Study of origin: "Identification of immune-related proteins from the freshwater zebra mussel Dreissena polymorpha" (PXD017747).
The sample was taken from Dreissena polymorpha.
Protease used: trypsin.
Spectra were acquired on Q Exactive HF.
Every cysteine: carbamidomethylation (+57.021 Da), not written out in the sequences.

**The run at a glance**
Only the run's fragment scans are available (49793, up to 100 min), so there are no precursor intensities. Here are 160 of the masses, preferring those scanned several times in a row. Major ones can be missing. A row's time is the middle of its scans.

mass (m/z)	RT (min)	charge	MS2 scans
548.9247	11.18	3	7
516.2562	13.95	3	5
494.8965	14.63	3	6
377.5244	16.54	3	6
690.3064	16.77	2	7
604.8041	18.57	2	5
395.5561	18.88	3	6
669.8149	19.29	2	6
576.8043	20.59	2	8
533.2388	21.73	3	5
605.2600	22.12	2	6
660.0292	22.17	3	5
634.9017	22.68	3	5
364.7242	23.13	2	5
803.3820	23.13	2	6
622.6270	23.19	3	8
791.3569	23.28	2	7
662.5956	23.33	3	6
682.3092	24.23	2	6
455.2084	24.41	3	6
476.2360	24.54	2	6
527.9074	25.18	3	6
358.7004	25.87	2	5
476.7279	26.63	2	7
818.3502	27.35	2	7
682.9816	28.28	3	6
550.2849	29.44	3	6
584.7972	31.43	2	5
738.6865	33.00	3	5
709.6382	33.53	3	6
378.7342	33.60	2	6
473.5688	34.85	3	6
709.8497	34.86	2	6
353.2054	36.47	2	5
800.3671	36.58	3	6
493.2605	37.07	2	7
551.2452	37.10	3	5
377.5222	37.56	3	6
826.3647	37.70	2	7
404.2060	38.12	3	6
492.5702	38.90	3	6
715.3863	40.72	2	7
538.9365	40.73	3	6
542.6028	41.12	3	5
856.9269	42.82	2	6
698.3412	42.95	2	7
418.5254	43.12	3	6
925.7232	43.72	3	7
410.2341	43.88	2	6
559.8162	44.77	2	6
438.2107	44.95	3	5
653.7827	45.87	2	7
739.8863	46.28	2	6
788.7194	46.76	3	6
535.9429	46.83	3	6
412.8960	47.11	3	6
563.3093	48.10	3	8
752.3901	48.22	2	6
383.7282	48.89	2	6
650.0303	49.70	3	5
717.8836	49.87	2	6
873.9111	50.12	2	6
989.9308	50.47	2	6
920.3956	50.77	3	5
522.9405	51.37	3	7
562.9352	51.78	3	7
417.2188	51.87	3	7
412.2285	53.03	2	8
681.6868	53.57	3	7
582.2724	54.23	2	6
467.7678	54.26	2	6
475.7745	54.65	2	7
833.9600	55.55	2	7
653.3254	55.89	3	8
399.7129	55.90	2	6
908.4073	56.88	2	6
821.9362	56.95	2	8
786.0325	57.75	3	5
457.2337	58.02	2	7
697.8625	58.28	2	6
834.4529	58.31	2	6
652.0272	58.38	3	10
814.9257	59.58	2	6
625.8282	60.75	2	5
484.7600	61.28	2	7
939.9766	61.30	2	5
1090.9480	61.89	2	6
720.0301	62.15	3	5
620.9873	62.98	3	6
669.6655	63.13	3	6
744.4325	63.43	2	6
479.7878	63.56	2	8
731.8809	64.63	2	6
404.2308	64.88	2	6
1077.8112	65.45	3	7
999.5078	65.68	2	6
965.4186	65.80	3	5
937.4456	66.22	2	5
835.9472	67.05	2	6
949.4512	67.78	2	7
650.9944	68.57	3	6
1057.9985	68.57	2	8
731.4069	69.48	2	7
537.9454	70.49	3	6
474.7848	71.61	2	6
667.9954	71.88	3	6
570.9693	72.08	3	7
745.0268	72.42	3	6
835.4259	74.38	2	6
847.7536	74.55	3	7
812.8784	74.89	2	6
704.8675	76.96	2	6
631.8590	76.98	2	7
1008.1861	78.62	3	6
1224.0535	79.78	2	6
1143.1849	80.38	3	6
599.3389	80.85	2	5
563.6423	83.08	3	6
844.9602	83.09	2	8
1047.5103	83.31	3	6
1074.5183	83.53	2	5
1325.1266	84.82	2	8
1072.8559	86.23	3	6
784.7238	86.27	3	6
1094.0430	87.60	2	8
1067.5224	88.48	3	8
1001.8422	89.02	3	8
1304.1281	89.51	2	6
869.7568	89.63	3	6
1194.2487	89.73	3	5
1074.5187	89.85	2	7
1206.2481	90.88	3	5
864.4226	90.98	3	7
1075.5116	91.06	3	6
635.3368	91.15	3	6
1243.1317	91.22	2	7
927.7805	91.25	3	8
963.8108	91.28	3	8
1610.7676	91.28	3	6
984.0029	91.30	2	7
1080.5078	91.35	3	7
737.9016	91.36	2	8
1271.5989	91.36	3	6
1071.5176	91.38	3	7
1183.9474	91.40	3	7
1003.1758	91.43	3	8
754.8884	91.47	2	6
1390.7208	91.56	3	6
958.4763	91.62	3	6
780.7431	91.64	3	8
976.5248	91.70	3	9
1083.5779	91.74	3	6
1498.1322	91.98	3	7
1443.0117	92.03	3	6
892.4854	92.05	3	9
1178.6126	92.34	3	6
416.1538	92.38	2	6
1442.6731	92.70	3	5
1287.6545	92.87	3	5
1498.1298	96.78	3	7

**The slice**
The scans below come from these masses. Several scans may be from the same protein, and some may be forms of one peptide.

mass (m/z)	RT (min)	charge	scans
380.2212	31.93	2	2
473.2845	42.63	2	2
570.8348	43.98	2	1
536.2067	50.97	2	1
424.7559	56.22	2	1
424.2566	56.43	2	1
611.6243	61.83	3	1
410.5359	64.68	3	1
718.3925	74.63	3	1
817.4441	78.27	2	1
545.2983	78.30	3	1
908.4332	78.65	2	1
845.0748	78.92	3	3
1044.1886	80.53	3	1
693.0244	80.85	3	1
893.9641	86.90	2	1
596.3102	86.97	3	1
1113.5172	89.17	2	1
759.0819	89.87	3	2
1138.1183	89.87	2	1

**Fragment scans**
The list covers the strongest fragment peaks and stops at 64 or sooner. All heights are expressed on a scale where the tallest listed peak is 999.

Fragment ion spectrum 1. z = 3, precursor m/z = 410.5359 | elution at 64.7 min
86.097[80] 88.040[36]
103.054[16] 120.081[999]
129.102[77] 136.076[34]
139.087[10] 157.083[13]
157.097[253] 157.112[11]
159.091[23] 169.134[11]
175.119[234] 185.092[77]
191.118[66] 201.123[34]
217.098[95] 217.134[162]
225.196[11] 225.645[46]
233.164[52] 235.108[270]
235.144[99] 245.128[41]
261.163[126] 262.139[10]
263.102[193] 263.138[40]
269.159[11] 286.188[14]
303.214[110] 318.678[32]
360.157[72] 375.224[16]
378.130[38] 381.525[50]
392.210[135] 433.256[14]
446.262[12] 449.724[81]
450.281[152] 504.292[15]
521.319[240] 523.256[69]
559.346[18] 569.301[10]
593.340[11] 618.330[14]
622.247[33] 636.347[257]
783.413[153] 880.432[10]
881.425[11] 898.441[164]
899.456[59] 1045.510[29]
Putative IDs: {"SPFDFDAFKR": "99%"}
From: Elongation factor-1 gamma (DPMN_094530, A0A9D4L4W7)
Annotation:
- 175.12: y1
- 303.21: y2
- 450.28: y3
- 225.65: y3++
- 521.32: y4
- 261.16: y4++
- 636.35: y5
- 318.68: y5++
- 783.41: y6
- 392.21: y6++
- 898.44: y7
- 449.72: y7++
- 1045.51: y8
- 523.26: y8++
- 381.53: y9+++
- 185.09: b2
- 286.19: y2-NH3
- 433.26: y3-NH3
- 217.13: y3-NH3++
- 504.29: y4-NH3
- 618.33: y5-H2O
- 880.43: y7-H2O
- 157.10: a2
- 235.11: int. FD-CO
- 245.13: int. PF
- 263.10: int. FD
- 360.16: int. PFD
- 378.13: int. DFD
- 622.25: int. PFDFD
- 88.04: immonium D
- 120.08: immonium F

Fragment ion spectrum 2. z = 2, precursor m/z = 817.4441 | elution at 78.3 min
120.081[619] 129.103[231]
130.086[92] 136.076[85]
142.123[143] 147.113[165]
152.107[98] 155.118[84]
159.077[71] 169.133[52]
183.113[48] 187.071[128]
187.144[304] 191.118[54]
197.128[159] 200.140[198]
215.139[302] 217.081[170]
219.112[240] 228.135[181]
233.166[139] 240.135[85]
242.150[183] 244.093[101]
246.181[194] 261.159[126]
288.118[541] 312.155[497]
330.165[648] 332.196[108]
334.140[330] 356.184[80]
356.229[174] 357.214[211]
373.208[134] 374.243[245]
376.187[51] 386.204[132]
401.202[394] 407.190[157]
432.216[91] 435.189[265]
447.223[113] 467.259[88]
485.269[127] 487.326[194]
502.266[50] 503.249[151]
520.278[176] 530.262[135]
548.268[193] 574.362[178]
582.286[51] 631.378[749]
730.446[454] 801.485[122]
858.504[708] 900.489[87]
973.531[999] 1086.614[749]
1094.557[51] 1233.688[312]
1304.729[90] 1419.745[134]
Putative IDs: {"LTDAFLDGAVGSLQVK": "75%"}
Annotation:
- 147.11: y1
- 246.18: y2
- 374.24: y3
- 487.33: y4
- 574.36: y5
- 631.38: y6
- 730.45: y7
- 801.49: y8
- 858.50: y9
- 973.53: y10
- 1086.61: y11
- 1233.69: y12
- 1304.73: y13
- 1419.75: y14
- 215.14: b2
- 330.17: b3
- 401.20: b4
- 548.27: b5
- 129.10: y1-H2O
- 130.09: y1-NH3
- 356.23: y3-H2O
- 357.21: y3-NH3
- 197.13: b2-H2O
- 312.16: b3-H2O
- 530.26: b5-H2O
- 187.14: a2
- 373.21: a4
- 520.28: a5
- 159.08: int. DA-CO
- 187.07: int. DA
- 191.12: int. AF-CO
- 200.14: int. QV-CO
- 217.08: int. TD
- 219.11: int. AF
- 228.14: int. QV
- 233.17: int. FL-CO
- 242.15: int. LQ
- 244.09: int. DGA
- 261.16: int. FL
- 288.12: int. TDA
- 332.20: int. AFL
- 334.14: int. DAF
- 376.19: int. FLD
- 386.20: int. GSLQ
- 435.19: int. TDAF
- 447.22: int. DAFL
- 120.08: immonium F

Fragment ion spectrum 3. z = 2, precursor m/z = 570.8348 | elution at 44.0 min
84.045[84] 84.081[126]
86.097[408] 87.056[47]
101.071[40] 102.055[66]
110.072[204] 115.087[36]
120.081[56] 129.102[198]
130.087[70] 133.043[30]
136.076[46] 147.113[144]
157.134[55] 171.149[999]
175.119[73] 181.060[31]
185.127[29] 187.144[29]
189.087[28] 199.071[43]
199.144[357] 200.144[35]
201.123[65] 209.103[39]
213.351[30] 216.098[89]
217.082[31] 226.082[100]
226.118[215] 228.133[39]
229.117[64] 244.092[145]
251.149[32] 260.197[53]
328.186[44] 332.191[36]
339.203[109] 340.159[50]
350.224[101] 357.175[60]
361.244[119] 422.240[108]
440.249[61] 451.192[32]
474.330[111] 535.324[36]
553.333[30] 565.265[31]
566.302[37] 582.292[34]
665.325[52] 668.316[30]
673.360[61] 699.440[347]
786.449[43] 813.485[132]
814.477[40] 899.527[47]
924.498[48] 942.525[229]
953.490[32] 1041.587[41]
Putative IDs: {"VVENPQLTIK": "99%"}
From: Hypoxia up-regulated protein 1 (DPMN_127647, A0A9D4GY04)
Annotation:
- 147.11: y1
- 260.20: y2
- 361.24: y3
- 474.33: y4
- 699.44: y6
- 350.22: y6++
- 813.49: y7
- 942.53: y8
- 1041.59: y9
- 199.14: b2
- 328.19: b3
- 129.10: y1-H2O
- 130.09: y1-NH3
- 171.15: a2
- 201.12: int. VE-CO
- 216.10: int. EN-CO
- 226.08: int. EN-H2O
- 226.12: int. PQ
- 229.12: int. VE
- 244.09: int. EN
- 339.20: int. PQL
- 340.16: int. NPQ
- 440.25: int. PQLT
- 553.33: int. PQLTI
- 84.05: immonium E-H2O
- 84.08: immonium K-NH3
- 86.10: immonium L/I
- 87.06: immonium N
- 101.07: immonium Q
- 102.06: immonium E

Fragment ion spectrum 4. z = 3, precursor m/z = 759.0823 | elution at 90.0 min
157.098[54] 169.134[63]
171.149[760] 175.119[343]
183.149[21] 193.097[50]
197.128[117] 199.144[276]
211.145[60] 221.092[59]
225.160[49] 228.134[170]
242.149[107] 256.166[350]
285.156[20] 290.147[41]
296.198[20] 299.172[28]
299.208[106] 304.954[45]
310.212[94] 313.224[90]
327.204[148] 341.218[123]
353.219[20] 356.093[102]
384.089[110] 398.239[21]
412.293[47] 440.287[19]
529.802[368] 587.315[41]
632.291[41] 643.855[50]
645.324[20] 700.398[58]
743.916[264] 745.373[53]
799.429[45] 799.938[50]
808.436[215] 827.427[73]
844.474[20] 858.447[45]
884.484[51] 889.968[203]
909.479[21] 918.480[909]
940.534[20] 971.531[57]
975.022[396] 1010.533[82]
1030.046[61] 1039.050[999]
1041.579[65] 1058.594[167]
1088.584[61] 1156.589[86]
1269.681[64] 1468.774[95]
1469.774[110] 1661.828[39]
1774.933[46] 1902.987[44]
Putative IDs: {"VVGALGYESLLDTLGEVIRDR": "99%"}
From: Uncharacterized protein (DPMN_083588, A0A9D3Y9L5)
Annotation:
- 175.12: y1
- 290.15: y2
- 1058.59: y9
- 529.80: y9++
- 587.32: y10++
- 643.86: y11++
- 700.40: y12++
- 743.92: y13++
- 808.44: y14++
- 889.97: y15++
- 918.48: y16++
- 975.02: y17++
- 1010.53: y18++
- 1039.05: y19++
- 1088.58: y20++
- 199.14: b2
- 256.17: b3
- 327.20: b4
- 440.29: b5
- 1041.58: y9-NH3
- 1156.59: y10-NH3
- 1269.68: y11-NH3
- 799.43: y14-H2O++
- 909.48: y16-H2O++
- 1030.05: y19-H2O++
- 171.15: a2
- 299.21: a4
- 412.29: a5
- 157.10: int. VG
- 193.10: int. GY-CO
- 221.09: int. GY
- 228.13: int. VGA
- 242.15: int. GAL
- 299.17: int. GALG
- 341.22: int. VGAL

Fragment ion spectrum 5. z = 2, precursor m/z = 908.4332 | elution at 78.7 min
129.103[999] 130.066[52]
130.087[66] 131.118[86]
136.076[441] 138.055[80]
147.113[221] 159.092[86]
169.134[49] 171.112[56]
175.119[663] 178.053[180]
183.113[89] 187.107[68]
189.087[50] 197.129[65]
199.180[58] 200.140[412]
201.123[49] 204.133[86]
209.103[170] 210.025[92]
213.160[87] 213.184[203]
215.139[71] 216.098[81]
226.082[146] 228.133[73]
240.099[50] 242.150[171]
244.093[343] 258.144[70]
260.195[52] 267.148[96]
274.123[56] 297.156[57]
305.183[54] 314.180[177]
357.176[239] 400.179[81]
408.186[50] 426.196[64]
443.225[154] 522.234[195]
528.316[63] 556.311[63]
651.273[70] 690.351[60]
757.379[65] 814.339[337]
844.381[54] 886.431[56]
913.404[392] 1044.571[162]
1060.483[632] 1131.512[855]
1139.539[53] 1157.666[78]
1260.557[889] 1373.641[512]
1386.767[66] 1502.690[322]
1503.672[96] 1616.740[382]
Putative IDs: {"AKNELEAFVYEMTDR": "99%"}
From: Hypoxia up-regulated protein 1 (DPMN_127647, A0A9D4GY04)
Annotation:
- 175.12: y1
- 522.23: y4
- 651.27: y5
- 814.34: y6
- 913.40: y7
- 1060.48: y8
- 1131.51: y9
- 1260.56: y10
- 1373.64: y11
- 1502.69: y12
- 1616.74: y13
- 200.14: b2
- 314.18: b3
- 443.23: b4
- 556.31: b5
- 183.11: b2-NH3
- 297.16: b3-NH3
- 426.20: b4-NH3
- 886.43: b8-NH3
- 528.32: a5
- 216.10: int. NE-CO
- 226.08: int. NE-H2O
- 244.09: int. NE
- 357.18: int. NEL
- 136.08: immonium Y

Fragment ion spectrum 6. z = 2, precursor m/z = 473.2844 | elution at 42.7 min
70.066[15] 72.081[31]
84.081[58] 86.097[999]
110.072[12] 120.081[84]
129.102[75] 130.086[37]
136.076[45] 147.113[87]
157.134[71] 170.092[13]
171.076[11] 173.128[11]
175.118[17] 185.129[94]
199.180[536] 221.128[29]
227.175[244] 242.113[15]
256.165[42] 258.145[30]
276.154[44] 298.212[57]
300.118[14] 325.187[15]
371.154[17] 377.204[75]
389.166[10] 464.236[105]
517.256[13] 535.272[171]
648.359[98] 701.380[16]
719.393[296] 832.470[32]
Putative IDs: {"LLAIASTEK": "99%"}
From: Uncharacterized protein (DPMN_083588, A0A9D3Y9L5)
Annotation:
- 147.11: y1
- 276.15: y2
- 377.20: y3
- 464.24: y4
- 535.27: y5
- 648.36: y6
- 719.39: y7
- 832.47: y8
- 227.18: b2
- 298.21: b3
- 129.10: y1-H2O
- 130.09: y1-NH3
- 258.15: y2-H2O
- 517.26: y5-H2O
- 701.38: y7-H2O
- 199.18: a2
- 157.13: int. LA-CO
- 185.13: int. LA
- 256.17: int. AIA
- 389.17: int. ASTE
- 84.08: immonium K-NH3
- 86.10: immonium L/I

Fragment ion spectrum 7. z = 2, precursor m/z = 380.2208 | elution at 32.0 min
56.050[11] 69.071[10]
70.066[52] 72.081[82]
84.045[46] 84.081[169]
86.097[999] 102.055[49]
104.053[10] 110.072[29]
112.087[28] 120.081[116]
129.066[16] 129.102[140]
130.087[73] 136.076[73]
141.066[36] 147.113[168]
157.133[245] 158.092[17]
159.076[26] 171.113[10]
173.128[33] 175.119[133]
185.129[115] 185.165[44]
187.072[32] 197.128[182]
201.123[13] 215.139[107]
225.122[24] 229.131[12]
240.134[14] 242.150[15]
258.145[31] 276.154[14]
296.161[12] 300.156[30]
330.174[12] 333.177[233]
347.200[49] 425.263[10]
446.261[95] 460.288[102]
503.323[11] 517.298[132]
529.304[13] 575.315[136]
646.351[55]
Putative IDs: {"LADLTAR": "99%"}
From: Hypoxia up-regulated protein 1 (DPMN_127647, A0A9D4GY04)
Annotation:
- 175.12: y1
- 347.20: y3
- 460.29: y4
- 575.32: y5
- 646.35: y6
- 185.13: b2
- 300.16: b3
- 158.09: y1-NH3
- 229.13: y2-NH3
- 330.17: y3-NH3
- 157.13: a2
- 159.08: int. AD-CO
- 187.07: int. AD
- 197.13: int. LT-H2O
- 215.14: int. LT
- 86.10: immonium L/I
- 112.09: immonium R-NH3

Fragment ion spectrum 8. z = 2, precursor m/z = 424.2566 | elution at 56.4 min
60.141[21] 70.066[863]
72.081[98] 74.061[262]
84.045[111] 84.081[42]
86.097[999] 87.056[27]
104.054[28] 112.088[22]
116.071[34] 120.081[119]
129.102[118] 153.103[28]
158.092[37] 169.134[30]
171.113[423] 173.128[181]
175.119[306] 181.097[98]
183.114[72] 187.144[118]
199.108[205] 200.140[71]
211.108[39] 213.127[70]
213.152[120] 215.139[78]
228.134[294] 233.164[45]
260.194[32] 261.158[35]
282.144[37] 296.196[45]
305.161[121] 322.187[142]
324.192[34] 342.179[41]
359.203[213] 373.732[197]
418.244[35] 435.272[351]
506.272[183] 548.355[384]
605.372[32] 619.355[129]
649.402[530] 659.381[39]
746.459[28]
Putative IDs: {"TPTILFR": "98%"}
From: HECT domain-containing protein (DPMN_027561, A0A9D4RDK2)
Annotation:
- 175.12: y1
- 322.19: y2
- 435.27: y3
- 548.36: y4
- 649.40: y5
- 746.46: y6
- 373.73: y6++
- 199.11: b2
- 158.09: y1-NH3
- 305.16: y2-NH3
- 418.24: y3-NH3
- 181.10: b2-H2O
- 282.14: b3-H2O
- 74.06: a1
- 171.11: a2
- 187.14: int. TI-CO
- 215.14: int. TI
- 233.16: int. LF-CO
- 261.16: int. LF
- 70.07: immonium P
- 86.10: immonium L/I
- 112.09: immonium R-NH3
- 120.08: immonium F

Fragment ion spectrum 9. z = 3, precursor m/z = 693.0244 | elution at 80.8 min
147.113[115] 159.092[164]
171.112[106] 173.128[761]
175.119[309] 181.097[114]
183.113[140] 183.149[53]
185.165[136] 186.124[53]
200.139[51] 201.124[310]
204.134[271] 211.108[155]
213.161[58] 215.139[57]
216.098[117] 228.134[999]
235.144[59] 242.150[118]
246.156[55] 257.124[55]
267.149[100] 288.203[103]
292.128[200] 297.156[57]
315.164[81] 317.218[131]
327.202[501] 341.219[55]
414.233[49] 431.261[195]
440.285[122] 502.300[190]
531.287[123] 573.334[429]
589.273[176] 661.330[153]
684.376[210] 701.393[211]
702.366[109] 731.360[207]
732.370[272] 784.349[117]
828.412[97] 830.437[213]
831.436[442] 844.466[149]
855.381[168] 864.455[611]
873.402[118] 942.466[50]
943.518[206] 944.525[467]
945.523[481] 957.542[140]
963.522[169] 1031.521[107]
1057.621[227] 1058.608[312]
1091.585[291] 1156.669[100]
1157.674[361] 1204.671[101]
Putative IDs: {"SINTDEAAALGAVYQAANLGK": "99%"}
From: Hypoxia up-regulated protein 1 (DPMN_127647, A0A9D4GY04)
Annotation:
- 147.11: y1
- 204.13: y2
- 317.22: y3
- 431.26: y4
- 502.30: y5
- 573.33: y6
- 701.39: y7
- 864.46: y8
- 963.52: y9
- 1091.59: y11
- 1204.67: y12
- 831.44: y17++
- 201.12: b2
- 315.16: b3
- 873.40: b9
- 186.12: y2-H2O
- 414.23: y4-NH3
- 183.11: b2-H2O
- 297.16: b3-H2O
- 784.35: b8-H2O
- 855.38: b9-H2O
- 173.13: a2
- 171.11: int. LG
- 216.10: int. NT
- 242.15: int. ALG
- 257.12: int. AAN
- 292.13: int. YQ
- 341.22: int. LGAV
Likely interfering peptide: LNVILVAEGAIDR [z=2] - y1 175.12, b2 228.13, b3 327.20, b4 440.29, y5 531.29, y8 830.44, y9 943.52

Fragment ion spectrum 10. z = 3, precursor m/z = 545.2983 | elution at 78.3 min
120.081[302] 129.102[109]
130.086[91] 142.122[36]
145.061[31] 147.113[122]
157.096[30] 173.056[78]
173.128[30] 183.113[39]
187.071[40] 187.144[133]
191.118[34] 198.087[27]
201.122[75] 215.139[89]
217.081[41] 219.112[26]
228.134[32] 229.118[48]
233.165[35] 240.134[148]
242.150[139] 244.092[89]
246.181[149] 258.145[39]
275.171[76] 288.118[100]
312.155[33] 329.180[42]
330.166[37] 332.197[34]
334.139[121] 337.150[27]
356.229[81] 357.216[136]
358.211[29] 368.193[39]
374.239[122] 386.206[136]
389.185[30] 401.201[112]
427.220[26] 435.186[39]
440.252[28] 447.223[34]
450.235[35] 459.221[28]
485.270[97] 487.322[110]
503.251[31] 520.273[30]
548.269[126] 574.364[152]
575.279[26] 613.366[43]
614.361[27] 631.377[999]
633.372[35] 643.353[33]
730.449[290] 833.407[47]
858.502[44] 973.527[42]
Putative IDs: {"LTDAFLDGAVGSLQVK": "75%"}
Annotation:
- 147.11: y1
- 246.18: y2
- 374.24: y3
- 487.32: y4
- 631.38: y6
- 730.45: y7
- 858.50: y9
- 973.53: y10
- 215.14: b2
- 330.17: b3
- 401.20: b4
- 548.27: b5
- 833.41: b8
- 129.10: y1-H2O
- 130.09: y1-NH3
- 356.23: y3-H2O
- 357.22: y3-NH3
- 613.37: y6-H2O
- 312.16: b3-H2O
- 187.14: a2
- 520.27: a5
- 145.06: int. GS
- 157.10: int. VG
- 173.06: int. DG
- 173.13: int. SL-CO
- 183.11: int. SL-H2O
- 187.07: int. DA
- 191.12: int. AF-CO
- 201.12: int. SL
- 217.08: int. TD
- 219.11: int. AF
- 228.13: int. QV
- 229.12: int. LD
- 240.13: int. GSL-H2O
- 242.15: int. LQ
- 244.09: int. DGA
- 258.15: int. GSL
- 288.12: int. TDA
- 329.18: int. SLQ
- 332.20: int. AFL
- 334.14: int. DAF
- 386.21: int. GSLQ
- 435.19: int. TDAF
- 447.22: int. DAFL
- 120.08: immonium F

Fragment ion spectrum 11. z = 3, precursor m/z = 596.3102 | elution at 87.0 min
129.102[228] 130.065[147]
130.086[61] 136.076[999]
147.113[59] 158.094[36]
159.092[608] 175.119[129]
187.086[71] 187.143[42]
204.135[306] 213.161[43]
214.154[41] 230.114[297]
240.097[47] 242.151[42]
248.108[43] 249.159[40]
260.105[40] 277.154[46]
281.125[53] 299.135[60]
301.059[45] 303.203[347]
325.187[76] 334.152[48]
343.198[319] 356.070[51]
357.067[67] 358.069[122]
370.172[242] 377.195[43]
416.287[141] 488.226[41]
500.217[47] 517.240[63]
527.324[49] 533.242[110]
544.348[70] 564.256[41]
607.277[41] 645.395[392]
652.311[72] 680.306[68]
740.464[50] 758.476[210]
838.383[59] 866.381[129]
Putative IDs: {"YPSNAFWYLTQIVGK": "99%"}
From: Hypoxia up-regulated protein 1 (DPMN_127647, A0A9D4GY04)
Annotation:
- 147.11: y1
- 204.14: y2
- 303.20: y3
- 416.29: y4
- 544.35: y5
- 645.40: y6
- 758.48: y7
- 533.24: b5
- 680.31: b6
- 866.38: b7
- 129.10: y1-H2O
- 130.09: y1-NH3
- 527.32: y5-NH3
- 740.46: y7-H2O
- 652.31: a6
- 213.16: int. IV
- 214.15: int. QI-CO
- 230.11: int. TQ
- 242.15: int. QI
- 249.16: int. YL-CO
- 277.15: int. YL
- 281.13: int. PSN-H2O
- 299.14: int. PSN
- 325.19: int. LTQ-H2O
- 343.20: int. LTQ
- 370.17: int. PSNA
- 517.24: int. PSNAF
- 136.08: immonium Y
- 159.09: immonium W

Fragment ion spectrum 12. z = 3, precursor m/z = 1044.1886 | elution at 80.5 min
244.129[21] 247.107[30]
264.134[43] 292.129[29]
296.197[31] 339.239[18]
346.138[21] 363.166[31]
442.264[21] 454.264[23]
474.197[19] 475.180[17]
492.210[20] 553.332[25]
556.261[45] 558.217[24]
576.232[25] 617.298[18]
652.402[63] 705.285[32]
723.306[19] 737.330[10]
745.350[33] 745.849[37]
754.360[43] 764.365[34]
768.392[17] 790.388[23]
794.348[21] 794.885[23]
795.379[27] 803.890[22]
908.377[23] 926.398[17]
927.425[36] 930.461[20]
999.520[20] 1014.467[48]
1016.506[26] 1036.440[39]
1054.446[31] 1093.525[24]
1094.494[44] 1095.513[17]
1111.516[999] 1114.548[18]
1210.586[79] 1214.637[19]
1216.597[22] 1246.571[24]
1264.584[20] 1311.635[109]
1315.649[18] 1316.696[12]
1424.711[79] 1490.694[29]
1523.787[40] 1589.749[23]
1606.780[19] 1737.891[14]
Putative IDs: {"QYAETFADQPIKDVVITVPSYFNQAER as its M+1 isotope": "99%"}
From: Hypoxia up-regulated protein 1 (DPMN_127647, A0A9D4GY04)
Annotation:
- 617.30: y5
- 764.37: y6
- 927.43: y7
- 1014.47: y8
- 1111.52: y9
- 556.26: y9++
- 1210.59: y10
- 1311.64: y11
- 1424.71: y12
- 1523.79: y13
- 1737.89: y15
- 292.13: b2
- 363.17: b3
- 492.21: b4
- 926.40: b8
- 1054.45: b9
- 1264.58: b11
- 754.36: b13++
- 1606.78: b14
- 803.89: b14++
- 1094.49: y9-NH3
- 346.14: b3-NH3
- 474.20: b4-H2O
- 475.18: b4-NH3
- 576.23: b5-NH3
- 723.31: b6-NH3
- 908.38: b8-H2O
- 1036.44: b9-H2O
- 1246.57: b11-H2O
- 1490.69: b13-NH3
- 745.35: b13-H2O++
- 745.85: b13-NH3++
- 1589.75: b14-NH3
- 794.89: b14-H2O++
- 795.38: b14-NH3++
- 264.13: a2
- 244.13: int. KD
- 339.24: int. PIK
- 442.26: int. KDVV
- 454.26: int. PIKD
- 553.33: int. PIKDV
- 652.40: int. PIKDVV
- 737.33: int. PSYFNQ

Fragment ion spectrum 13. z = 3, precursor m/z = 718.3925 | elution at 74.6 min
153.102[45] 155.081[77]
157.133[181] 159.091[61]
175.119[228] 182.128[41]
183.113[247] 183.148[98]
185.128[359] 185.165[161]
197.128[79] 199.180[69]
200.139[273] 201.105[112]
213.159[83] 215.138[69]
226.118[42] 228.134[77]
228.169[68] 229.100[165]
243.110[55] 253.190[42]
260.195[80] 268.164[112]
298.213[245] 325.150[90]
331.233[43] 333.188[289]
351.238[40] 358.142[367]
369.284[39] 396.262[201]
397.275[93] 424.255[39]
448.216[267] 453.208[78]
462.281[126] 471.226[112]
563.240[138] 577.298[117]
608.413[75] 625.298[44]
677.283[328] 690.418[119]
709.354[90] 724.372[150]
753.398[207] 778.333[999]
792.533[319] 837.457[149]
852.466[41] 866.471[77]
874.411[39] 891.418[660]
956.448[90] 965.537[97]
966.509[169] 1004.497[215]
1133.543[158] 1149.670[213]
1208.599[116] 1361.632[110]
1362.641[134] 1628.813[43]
Putative IDs: {"IALVKPGIPMEIITNDDSAR": "99%"}
From: Hypoxia up-regulated protein 1 (DPMN_127647, A0A9D4GY04)
Annotation:
- 175.12: y1
- 333.19: y3
- 448.22: y4
- 563.24: y5
- 677.28: y6
- 778.33: y7
- 891.42: y8
- 1004.50: y9
- 1133.54: y10
- 1361.63: y12
- 185.13: b2
- 298.21: b3
- 792.53: b8
- 1149.67: b11
- 157.13: a2
- 155.08: int. PG
- 185.17: int. LV-CO
- 197.13: int. IT-H2O
- 201.11: int. PM-CO
- 213.16: int. LV
- 215.14: int. IT
- 228.17: int. VK
- 229.10: int. PM
- 268.16: int. PGI
- 358.14: int. PME
- 396.26: int. KPGI
- 471.23: int. IPME
- 625.30: int. PGIPME
- 1362.64: y12 isotope
Likely interfering peptide: QVNQELFDMALK [z=2] - b2 228.13, y2 260.20, y3 331.23, y5 577.30, y6 724.37, y7 837.46, y10 1208.60

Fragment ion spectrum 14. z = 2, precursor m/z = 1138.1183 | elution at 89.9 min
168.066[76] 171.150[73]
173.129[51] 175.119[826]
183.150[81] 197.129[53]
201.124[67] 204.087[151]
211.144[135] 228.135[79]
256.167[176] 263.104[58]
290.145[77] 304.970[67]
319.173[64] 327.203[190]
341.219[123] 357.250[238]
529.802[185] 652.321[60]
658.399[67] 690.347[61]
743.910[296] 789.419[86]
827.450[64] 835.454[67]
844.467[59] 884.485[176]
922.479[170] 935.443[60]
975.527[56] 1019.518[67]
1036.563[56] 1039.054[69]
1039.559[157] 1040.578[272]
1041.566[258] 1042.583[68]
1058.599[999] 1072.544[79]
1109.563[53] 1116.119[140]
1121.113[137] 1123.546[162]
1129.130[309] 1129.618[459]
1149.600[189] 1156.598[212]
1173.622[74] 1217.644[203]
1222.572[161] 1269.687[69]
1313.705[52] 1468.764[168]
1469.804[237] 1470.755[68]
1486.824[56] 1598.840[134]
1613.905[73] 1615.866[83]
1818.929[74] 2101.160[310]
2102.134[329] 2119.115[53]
Same neutral mass as scan 4, at another charge and at about the same time. Recurring here: that scan's b3, b4, y1, y2, y9, y13++ and y19++.
Putative IDs: {"VVGALGYESLLDTLGEVIRDR": "99%"}
From: Uncharacterized protein (DPMN_083588, A0A9D3Y9L5)
Annotation:
- 175.12: y1
- 290.15: y2
- 658.40: y5
- 844.47: y7
- 1058.60: y9
- 1173.62: y10
- 1486.82: y13
- 743.91: y13++
- 1615.87: y14
- 1039.05: y19++
- 256.17: b3
- 327.20: b4
- 789.42: b8
- 1217.64: b12
- 1040.58: y9-H2O
- 1041.57: y9-NH3
- 1156.60: y10-NH3
- 1269.69: y11-NH3
- 1469.80: y13-NH3
- 1598.84: y14-NH3
- 1818.93: y16-NH3
- 171.15: a2
- 1129.62: parent-NH3++
- 173.13: int. SL-CO
- 201.12: int. SL
- 228.14: int. VGA
- 341.22: int. VGAL
- 1039.56: y19++ isotope

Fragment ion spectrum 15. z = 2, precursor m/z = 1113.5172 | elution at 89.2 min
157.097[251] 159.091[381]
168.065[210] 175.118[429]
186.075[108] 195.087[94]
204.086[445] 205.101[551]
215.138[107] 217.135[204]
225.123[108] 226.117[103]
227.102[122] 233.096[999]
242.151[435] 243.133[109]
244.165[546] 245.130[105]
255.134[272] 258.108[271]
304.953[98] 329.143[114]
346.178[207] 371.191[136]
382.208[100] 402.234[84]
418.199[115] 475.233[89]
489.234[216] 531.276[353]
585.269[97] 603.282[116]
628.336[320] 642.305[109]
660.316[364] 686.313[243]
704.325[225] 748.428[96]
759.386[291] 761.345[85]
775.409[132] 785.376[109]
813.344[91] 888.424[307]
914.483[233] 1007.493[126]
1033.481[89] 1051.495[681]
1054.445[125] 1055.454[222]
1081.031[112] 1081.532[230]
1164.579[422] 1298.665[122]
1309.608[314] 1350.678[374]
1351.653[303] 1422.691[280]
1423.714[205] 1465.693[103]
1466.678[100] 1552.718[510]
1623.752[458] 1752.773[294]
Putative IDs: {"TMLQEASDWLYEVEEGTPK": "99%"}
From: Hypoxia up-regulated protein 1 (DPMN_127647, A0A9D4GY04)
Annotation:
- 244.17: y2
- 402.23: y4
- 531.28: y5
- 660.32: y6
- 759.39: y7
- 888.42: y8
- 1051.50: y9
- 1164.58: y10
- 1465.69: y12
- 1552.72: y13
- 1623.75: y14
- 1752.77: y15
- 233.10: b2
- 346.18: b3
- 603.28: b5
- 761.35: b7
- 642.31: y6-H2O
- 1033.48: y9-H2O
- 585.27: b5-H2O
- 205.10: a2
- 217.14: int. ML-CO
- 242.15: int. LQ
- 245.13: int. ML
- 258.11: int. QE
- 329.14: int. QEA
- 371.19: int. LQE
- 159.09: immonium W

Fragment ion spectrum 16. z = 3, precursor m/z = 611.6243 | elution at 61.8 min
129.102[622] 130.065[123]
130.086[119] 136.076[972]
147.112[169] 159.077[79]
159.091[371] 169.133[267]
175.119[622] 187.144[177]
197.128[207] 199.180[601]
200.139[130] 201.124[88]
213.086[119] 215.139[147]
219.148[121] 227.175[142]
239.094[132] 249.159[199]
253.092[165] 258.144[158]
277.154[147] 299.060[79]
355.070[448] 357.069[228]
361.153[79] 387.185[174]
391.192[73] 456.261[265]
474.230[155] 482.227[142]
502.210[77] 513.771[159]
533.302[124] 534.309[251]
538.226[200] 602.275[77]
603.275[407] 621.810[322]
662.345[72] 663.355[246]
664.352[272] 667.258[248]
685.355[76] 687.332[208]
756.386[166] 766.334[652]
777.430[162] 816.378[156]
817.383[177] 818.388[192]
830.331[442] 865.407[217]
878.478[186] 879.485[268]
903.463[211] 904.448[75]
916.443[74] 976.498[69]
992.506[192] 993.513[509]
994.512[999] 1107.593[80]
Putative IDs: {"AKNELEAFVYEM[+15.9949]TDR as its M+1 isotope": "99%"}
From: Hypoxia up-regulated protein 1 (DPMN_127647, A0A9D4GY04)
Annotation:
- 175.12: y1
- 391.19: y3
- 538.23: y4
- 830.33: y6
- 200.14: b2
- 685.36: b6
- 756.39: b7
- 903.46: b8
- 474.23: y4-CH4SO
- 603.28: y5-CH4SO
- 766.33: y6-CH4SO
- 865.41: y7-CH4SO
- 136.08: immonium Y

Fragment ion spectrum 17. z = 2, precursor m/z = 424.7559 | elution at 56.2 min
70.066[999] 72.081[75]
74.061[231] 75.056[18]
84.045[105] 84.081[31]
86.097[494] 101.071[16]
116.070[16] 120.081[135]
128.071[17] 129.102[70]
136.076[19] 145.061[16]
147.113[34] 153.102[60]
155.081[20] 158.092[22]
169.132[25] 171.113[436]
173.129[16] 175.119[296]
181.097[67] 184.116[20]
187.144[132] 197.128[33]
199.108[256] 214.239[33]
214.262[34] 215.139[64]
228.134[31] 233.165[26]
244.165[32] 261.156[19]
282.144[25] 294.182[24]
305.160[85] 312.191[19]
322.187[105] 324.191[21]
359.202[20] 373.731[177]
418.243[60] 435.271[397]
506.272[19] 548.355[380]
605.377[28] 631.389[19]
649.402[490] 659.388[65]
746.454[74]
Putative IDs: {"TPTILFR as its M+1 isotope": "99%"}
From: HECT domain-containing protein (DPMN_027561, A0A9D4RDK2)
Annotation:
- 175.12: y1
- 322.19: y2
- 435.27: y3
- 548.36: y4
- 649.40: y5
- 746.45: y6
- 373.73: y6++
- 199.11: b2
- 158.09: y1-NH3
- 305.16: y2-NH3
- 418.24: y3-NH3
- 631.39: y5-H2O
- 181.10: b2-H2O
- 282.14: b3-H2O
- 74.06: a1
- 171.11: a2
- 187.14: int. TI-CO
- 197.13: int. TI-H2O
- 215.14: int. TI
- 294.18: int. PTI-H2O
- 312.19: int. PTI
- 70.07: immonium P
- 86.10: immonium L/I
- 120.08: immonium F

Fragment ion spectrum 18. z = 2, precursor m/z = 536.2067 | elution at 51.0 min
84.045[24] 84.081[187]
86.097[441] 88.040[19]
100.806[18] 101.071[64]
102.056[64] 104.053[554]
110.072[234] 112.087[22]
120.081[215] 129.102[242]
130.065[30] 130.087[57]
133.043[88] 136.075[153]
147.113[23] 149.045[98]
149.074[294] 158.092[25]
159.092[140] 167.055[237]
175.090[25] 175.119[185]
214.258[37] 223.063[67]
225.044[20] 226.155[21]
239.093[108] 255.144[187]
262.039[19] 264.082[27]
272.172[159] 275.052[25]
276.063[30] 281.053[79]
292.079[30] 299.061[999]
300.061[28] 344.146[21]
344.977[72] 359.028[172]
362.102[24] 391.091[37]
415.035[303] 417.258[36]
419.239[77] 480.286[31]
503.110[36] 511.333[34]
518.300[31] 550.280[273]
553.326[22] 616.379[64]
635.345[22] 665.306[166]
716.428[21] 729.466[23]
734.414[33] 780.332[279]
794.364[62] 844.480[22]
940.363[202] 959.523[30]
Putative IDs: {"MCDDMFPR": "99%"}
From: Hypoxia up-regulated protein 1 (DPMN_127647, A0A9D4GY04)
Annotation:
- 175.12: y1
- 272.17: y2
- 419.24: y3
- 550.28: y4
- 665.31: y5
- 780.33: y6
- 940.36: y7
- 292.08: b2
- 158.09: y1-NH3
- 255.14: y2-NH3
- 264.08: a2
- 362.10: int. DDM
- 391.09: int. CDD
- 88.04: immonium D
- 104.05: immonium M
- 112.09: immonium R-NH3
- 120.08: immonium F
- 133.04: immonium C(cam)

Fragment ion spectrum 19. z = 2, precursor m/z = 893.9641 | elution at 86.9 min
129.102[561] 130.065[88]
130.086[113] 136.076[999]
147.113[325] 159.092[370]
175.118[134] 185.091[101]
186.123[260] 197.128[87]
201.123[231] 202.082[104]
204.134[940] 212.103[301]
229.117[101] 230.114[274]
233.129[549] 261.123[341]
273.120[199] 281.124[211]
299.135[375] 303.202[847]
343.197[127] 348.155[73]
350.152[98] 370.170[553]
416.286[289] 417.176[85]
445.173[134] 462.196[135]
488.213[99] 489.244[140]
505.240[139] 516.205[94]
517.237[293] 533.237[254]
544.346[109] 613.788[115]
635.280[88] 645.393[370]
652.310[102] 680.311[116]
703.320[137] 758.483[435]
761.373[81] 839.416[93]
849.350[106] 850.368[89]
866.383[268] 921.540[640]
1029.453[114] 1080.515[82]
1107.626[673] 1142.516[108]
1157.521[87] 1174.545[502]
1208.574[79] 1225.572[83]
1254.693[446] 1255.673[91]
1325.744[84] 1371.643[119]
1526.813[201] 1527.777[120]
Same neutral mass as scan 11, at another charge and at about the same time. Shared peaks include scan 11's b7, y1, y2, y3, y4, y5, y6 and y7.
Putative IDs: {"YPSNAFWYLTQIVGK": "99%"}
From: Hypoxia up-regulated protein 1 (DPMN_127647, A0A9D4GY04)
Annotation:
- 147.11: y1
- 204.13: y2
- 303.20: y3
- 416.29: y4
- 544.35: y5
- 645.39: y6
- 758.48: y7
- 921.54: y8
- 1107.63: y9
- 1254.69: y10
- 1325.74: y11
- 1526.81: y13
- 261.12: b2
- 348.16: b3
- 462.20: b4
- 533.24: b5
- 680.31: b6
- 866.38: b7
- 1029.45: b8
- 1142.52: b9
- 1371.64: b11
- 129.10: y1-H2O
- 130.09: y1-NH3
- 186.12: y2-H2O
- 445.17: b4-NH3
- 516.21: b5-NH3
- 849.35: b7-NH3
- 1225.57: b10-H2O
- 233.13: a2
- 505.24: a5
- 652.31: a6
- 185.09: int. PS
- 202.08: int. SN
- 212.10: int. TQ-H2O
- 230.11: int. TQ
- 273.12: int. SNA
- 281.12: int. PSN-H2O
- 299.14: int. PSN
- 343.20: int. LTQ
- 350.15: int. WY
- 370.17: int. PSNA
- 517.24: int. PSNAF
- 703.32: int. PSNAFW
- 136.08: immonium Y
- 159.09: immonium W

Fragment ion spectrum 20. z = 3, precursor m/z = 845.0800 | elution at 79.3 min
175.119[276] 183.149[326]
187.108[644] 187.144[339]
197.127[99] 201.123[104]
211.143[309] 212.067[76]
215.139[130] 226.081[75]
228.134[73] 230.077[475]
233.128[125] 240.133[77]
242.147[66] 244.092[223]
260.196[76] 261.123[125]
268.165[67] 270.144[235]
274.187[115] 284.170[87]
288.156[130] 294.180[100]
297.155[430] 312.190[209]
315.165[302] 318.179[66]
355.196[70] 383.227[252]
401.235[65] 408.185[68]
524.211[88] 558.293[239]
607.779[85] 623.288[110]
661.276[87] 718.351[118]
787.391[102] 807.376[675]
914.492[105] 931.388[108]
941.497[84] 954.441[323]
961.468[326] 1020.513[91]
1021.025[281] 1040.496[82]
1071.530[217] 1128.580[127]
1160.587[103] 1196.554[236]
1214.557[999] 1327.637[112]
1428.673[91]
Putative IDs: {"GDGLPLTYTWTLPYFPSSHDHK as its M+1 isotope": "90%"}
From: Protein DD3-3 (DPMN_035789, A0A9D4MAC3)
Annotation:
- 284.17: y2
- 623.29: y5
- 807.38: y7
- 954.44: y8
- 1214.56: y10
- 607.78: y10++
- 1327.64: y11
- 1428.67: y12
- 787.39: y20+++
- 230.08: b3
- 1196.55: y10-H2O
- 212.07: b3-H2O
- 268.17: int. GLP
- 294.18: int. PLT-H2O
- 312.19: int. PLT
- 524.21: int. PSSHD

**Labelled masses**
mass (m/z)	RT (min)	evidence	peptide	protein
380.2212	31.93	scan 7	LADLTAR	Hypoxia up-regulated protein 1 (A0A9D4GY04)
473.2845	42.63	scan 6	LLAIASTEK	Uncharacterized protein (A0A9D3Y9L5)
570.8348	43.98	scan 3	VVENPQLTIK	Hypoxia up-regulated protein 1 (A0A9D4GY04)
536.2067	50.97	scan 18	MCDDMFPR	Hypoxia up-regulated protein 1 (A0A9D4GY04)
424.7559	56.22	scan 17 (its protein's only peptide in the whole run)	TPTILFR as its M+1 isotope	HECT domain-containing protein (A0A9D4RDK2) (rests on one peptide)
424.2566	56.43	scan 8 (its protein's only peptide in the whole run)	TPTILFR	HECT domain-containing protein (A0A9D4RDK2) (rests on one peptide)
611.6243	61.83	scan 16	AKNELEAFVYEM[+15.9949]TDR as its M+1 isotope	Hypoxia up-regulated protein 1 (A0A9D4GY04)
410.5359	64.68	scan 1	SPFDFDAFKR	Elongation factor-1 gamma (A0A9D4L4W7)
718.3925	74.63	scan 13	IALVKPGIPMEIITNDDSAR	Hypoxia up-regulated protein 1 (A0A9D4GY04)
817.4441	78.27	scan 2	LTDAFLDGAVGSLQVK (uncertain)	-
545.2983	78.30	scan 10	LTDAFLDGAVGSLQVK (uncertain)	-
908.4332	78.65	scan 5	AKNELEAFVYEMTDR	Hypoxia up-regulated protein 1 (A0A9D4GY04)
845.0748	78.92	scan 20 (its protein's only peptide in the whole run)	GDGLPLTYTWTLPYFPSSHDHK as its M+1 isotope	Protein DD3-3 (A0A9D4MAC3) (rests on one peptide)
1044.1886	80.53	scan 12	QYAETFADQPIKDVVITVPSYFNQAER as its M+1 isotope	Hypoxia up-regulated protein 1 (A0A9D4GY04)
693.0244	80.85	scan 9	SINTDEAAALGAVYQAANLGK	Hypoxia up-regulated protein 1 (A0A9D4GY04)
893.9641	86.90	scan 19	YPSNAFWYLTQIVGK	Hypoxia up-regulated protein 1 (A0A9D4GY04)
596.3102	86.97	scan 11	YPSNAFWYLTQIVGK	Hypoxia up-regulated protein 1 (A0A9D4GY04)
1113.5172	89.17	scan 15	TMLQEASDWLYEVEEGTPK	Hypoxia up-regulated protein 1 (A0A9D4GY04)
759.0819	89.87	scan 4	VVGALGYESLLDTLGEVIRDR	Uncharacterized protein (A0A9D3Y9L5)
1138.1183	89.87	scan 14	VVGALGYESLLDTLGEVIRDR	Uncharacterized protein (A0A9D3Y9L5)

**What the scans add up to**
- Scans 3, 5, 7, 9, 11, 12, 13, 15, 16, 18 and 19: 9 peptides of Hypoxia up-regulated protein 1 (DPMN_127647, A0A9D4GY04). These scans cover residues 38-57, 83-97, 150-176, 247-256, 343-350, 400-420, 718-724, 734-748 and 768-786 of its 1013 residues.
- Scans 4, 6 and 14: 2 peptides of Uncharacterized protein (DPMN_083588, A0A9D3Y9L5). These scans cover residues 20-40 and 48-56 of its 87 residues.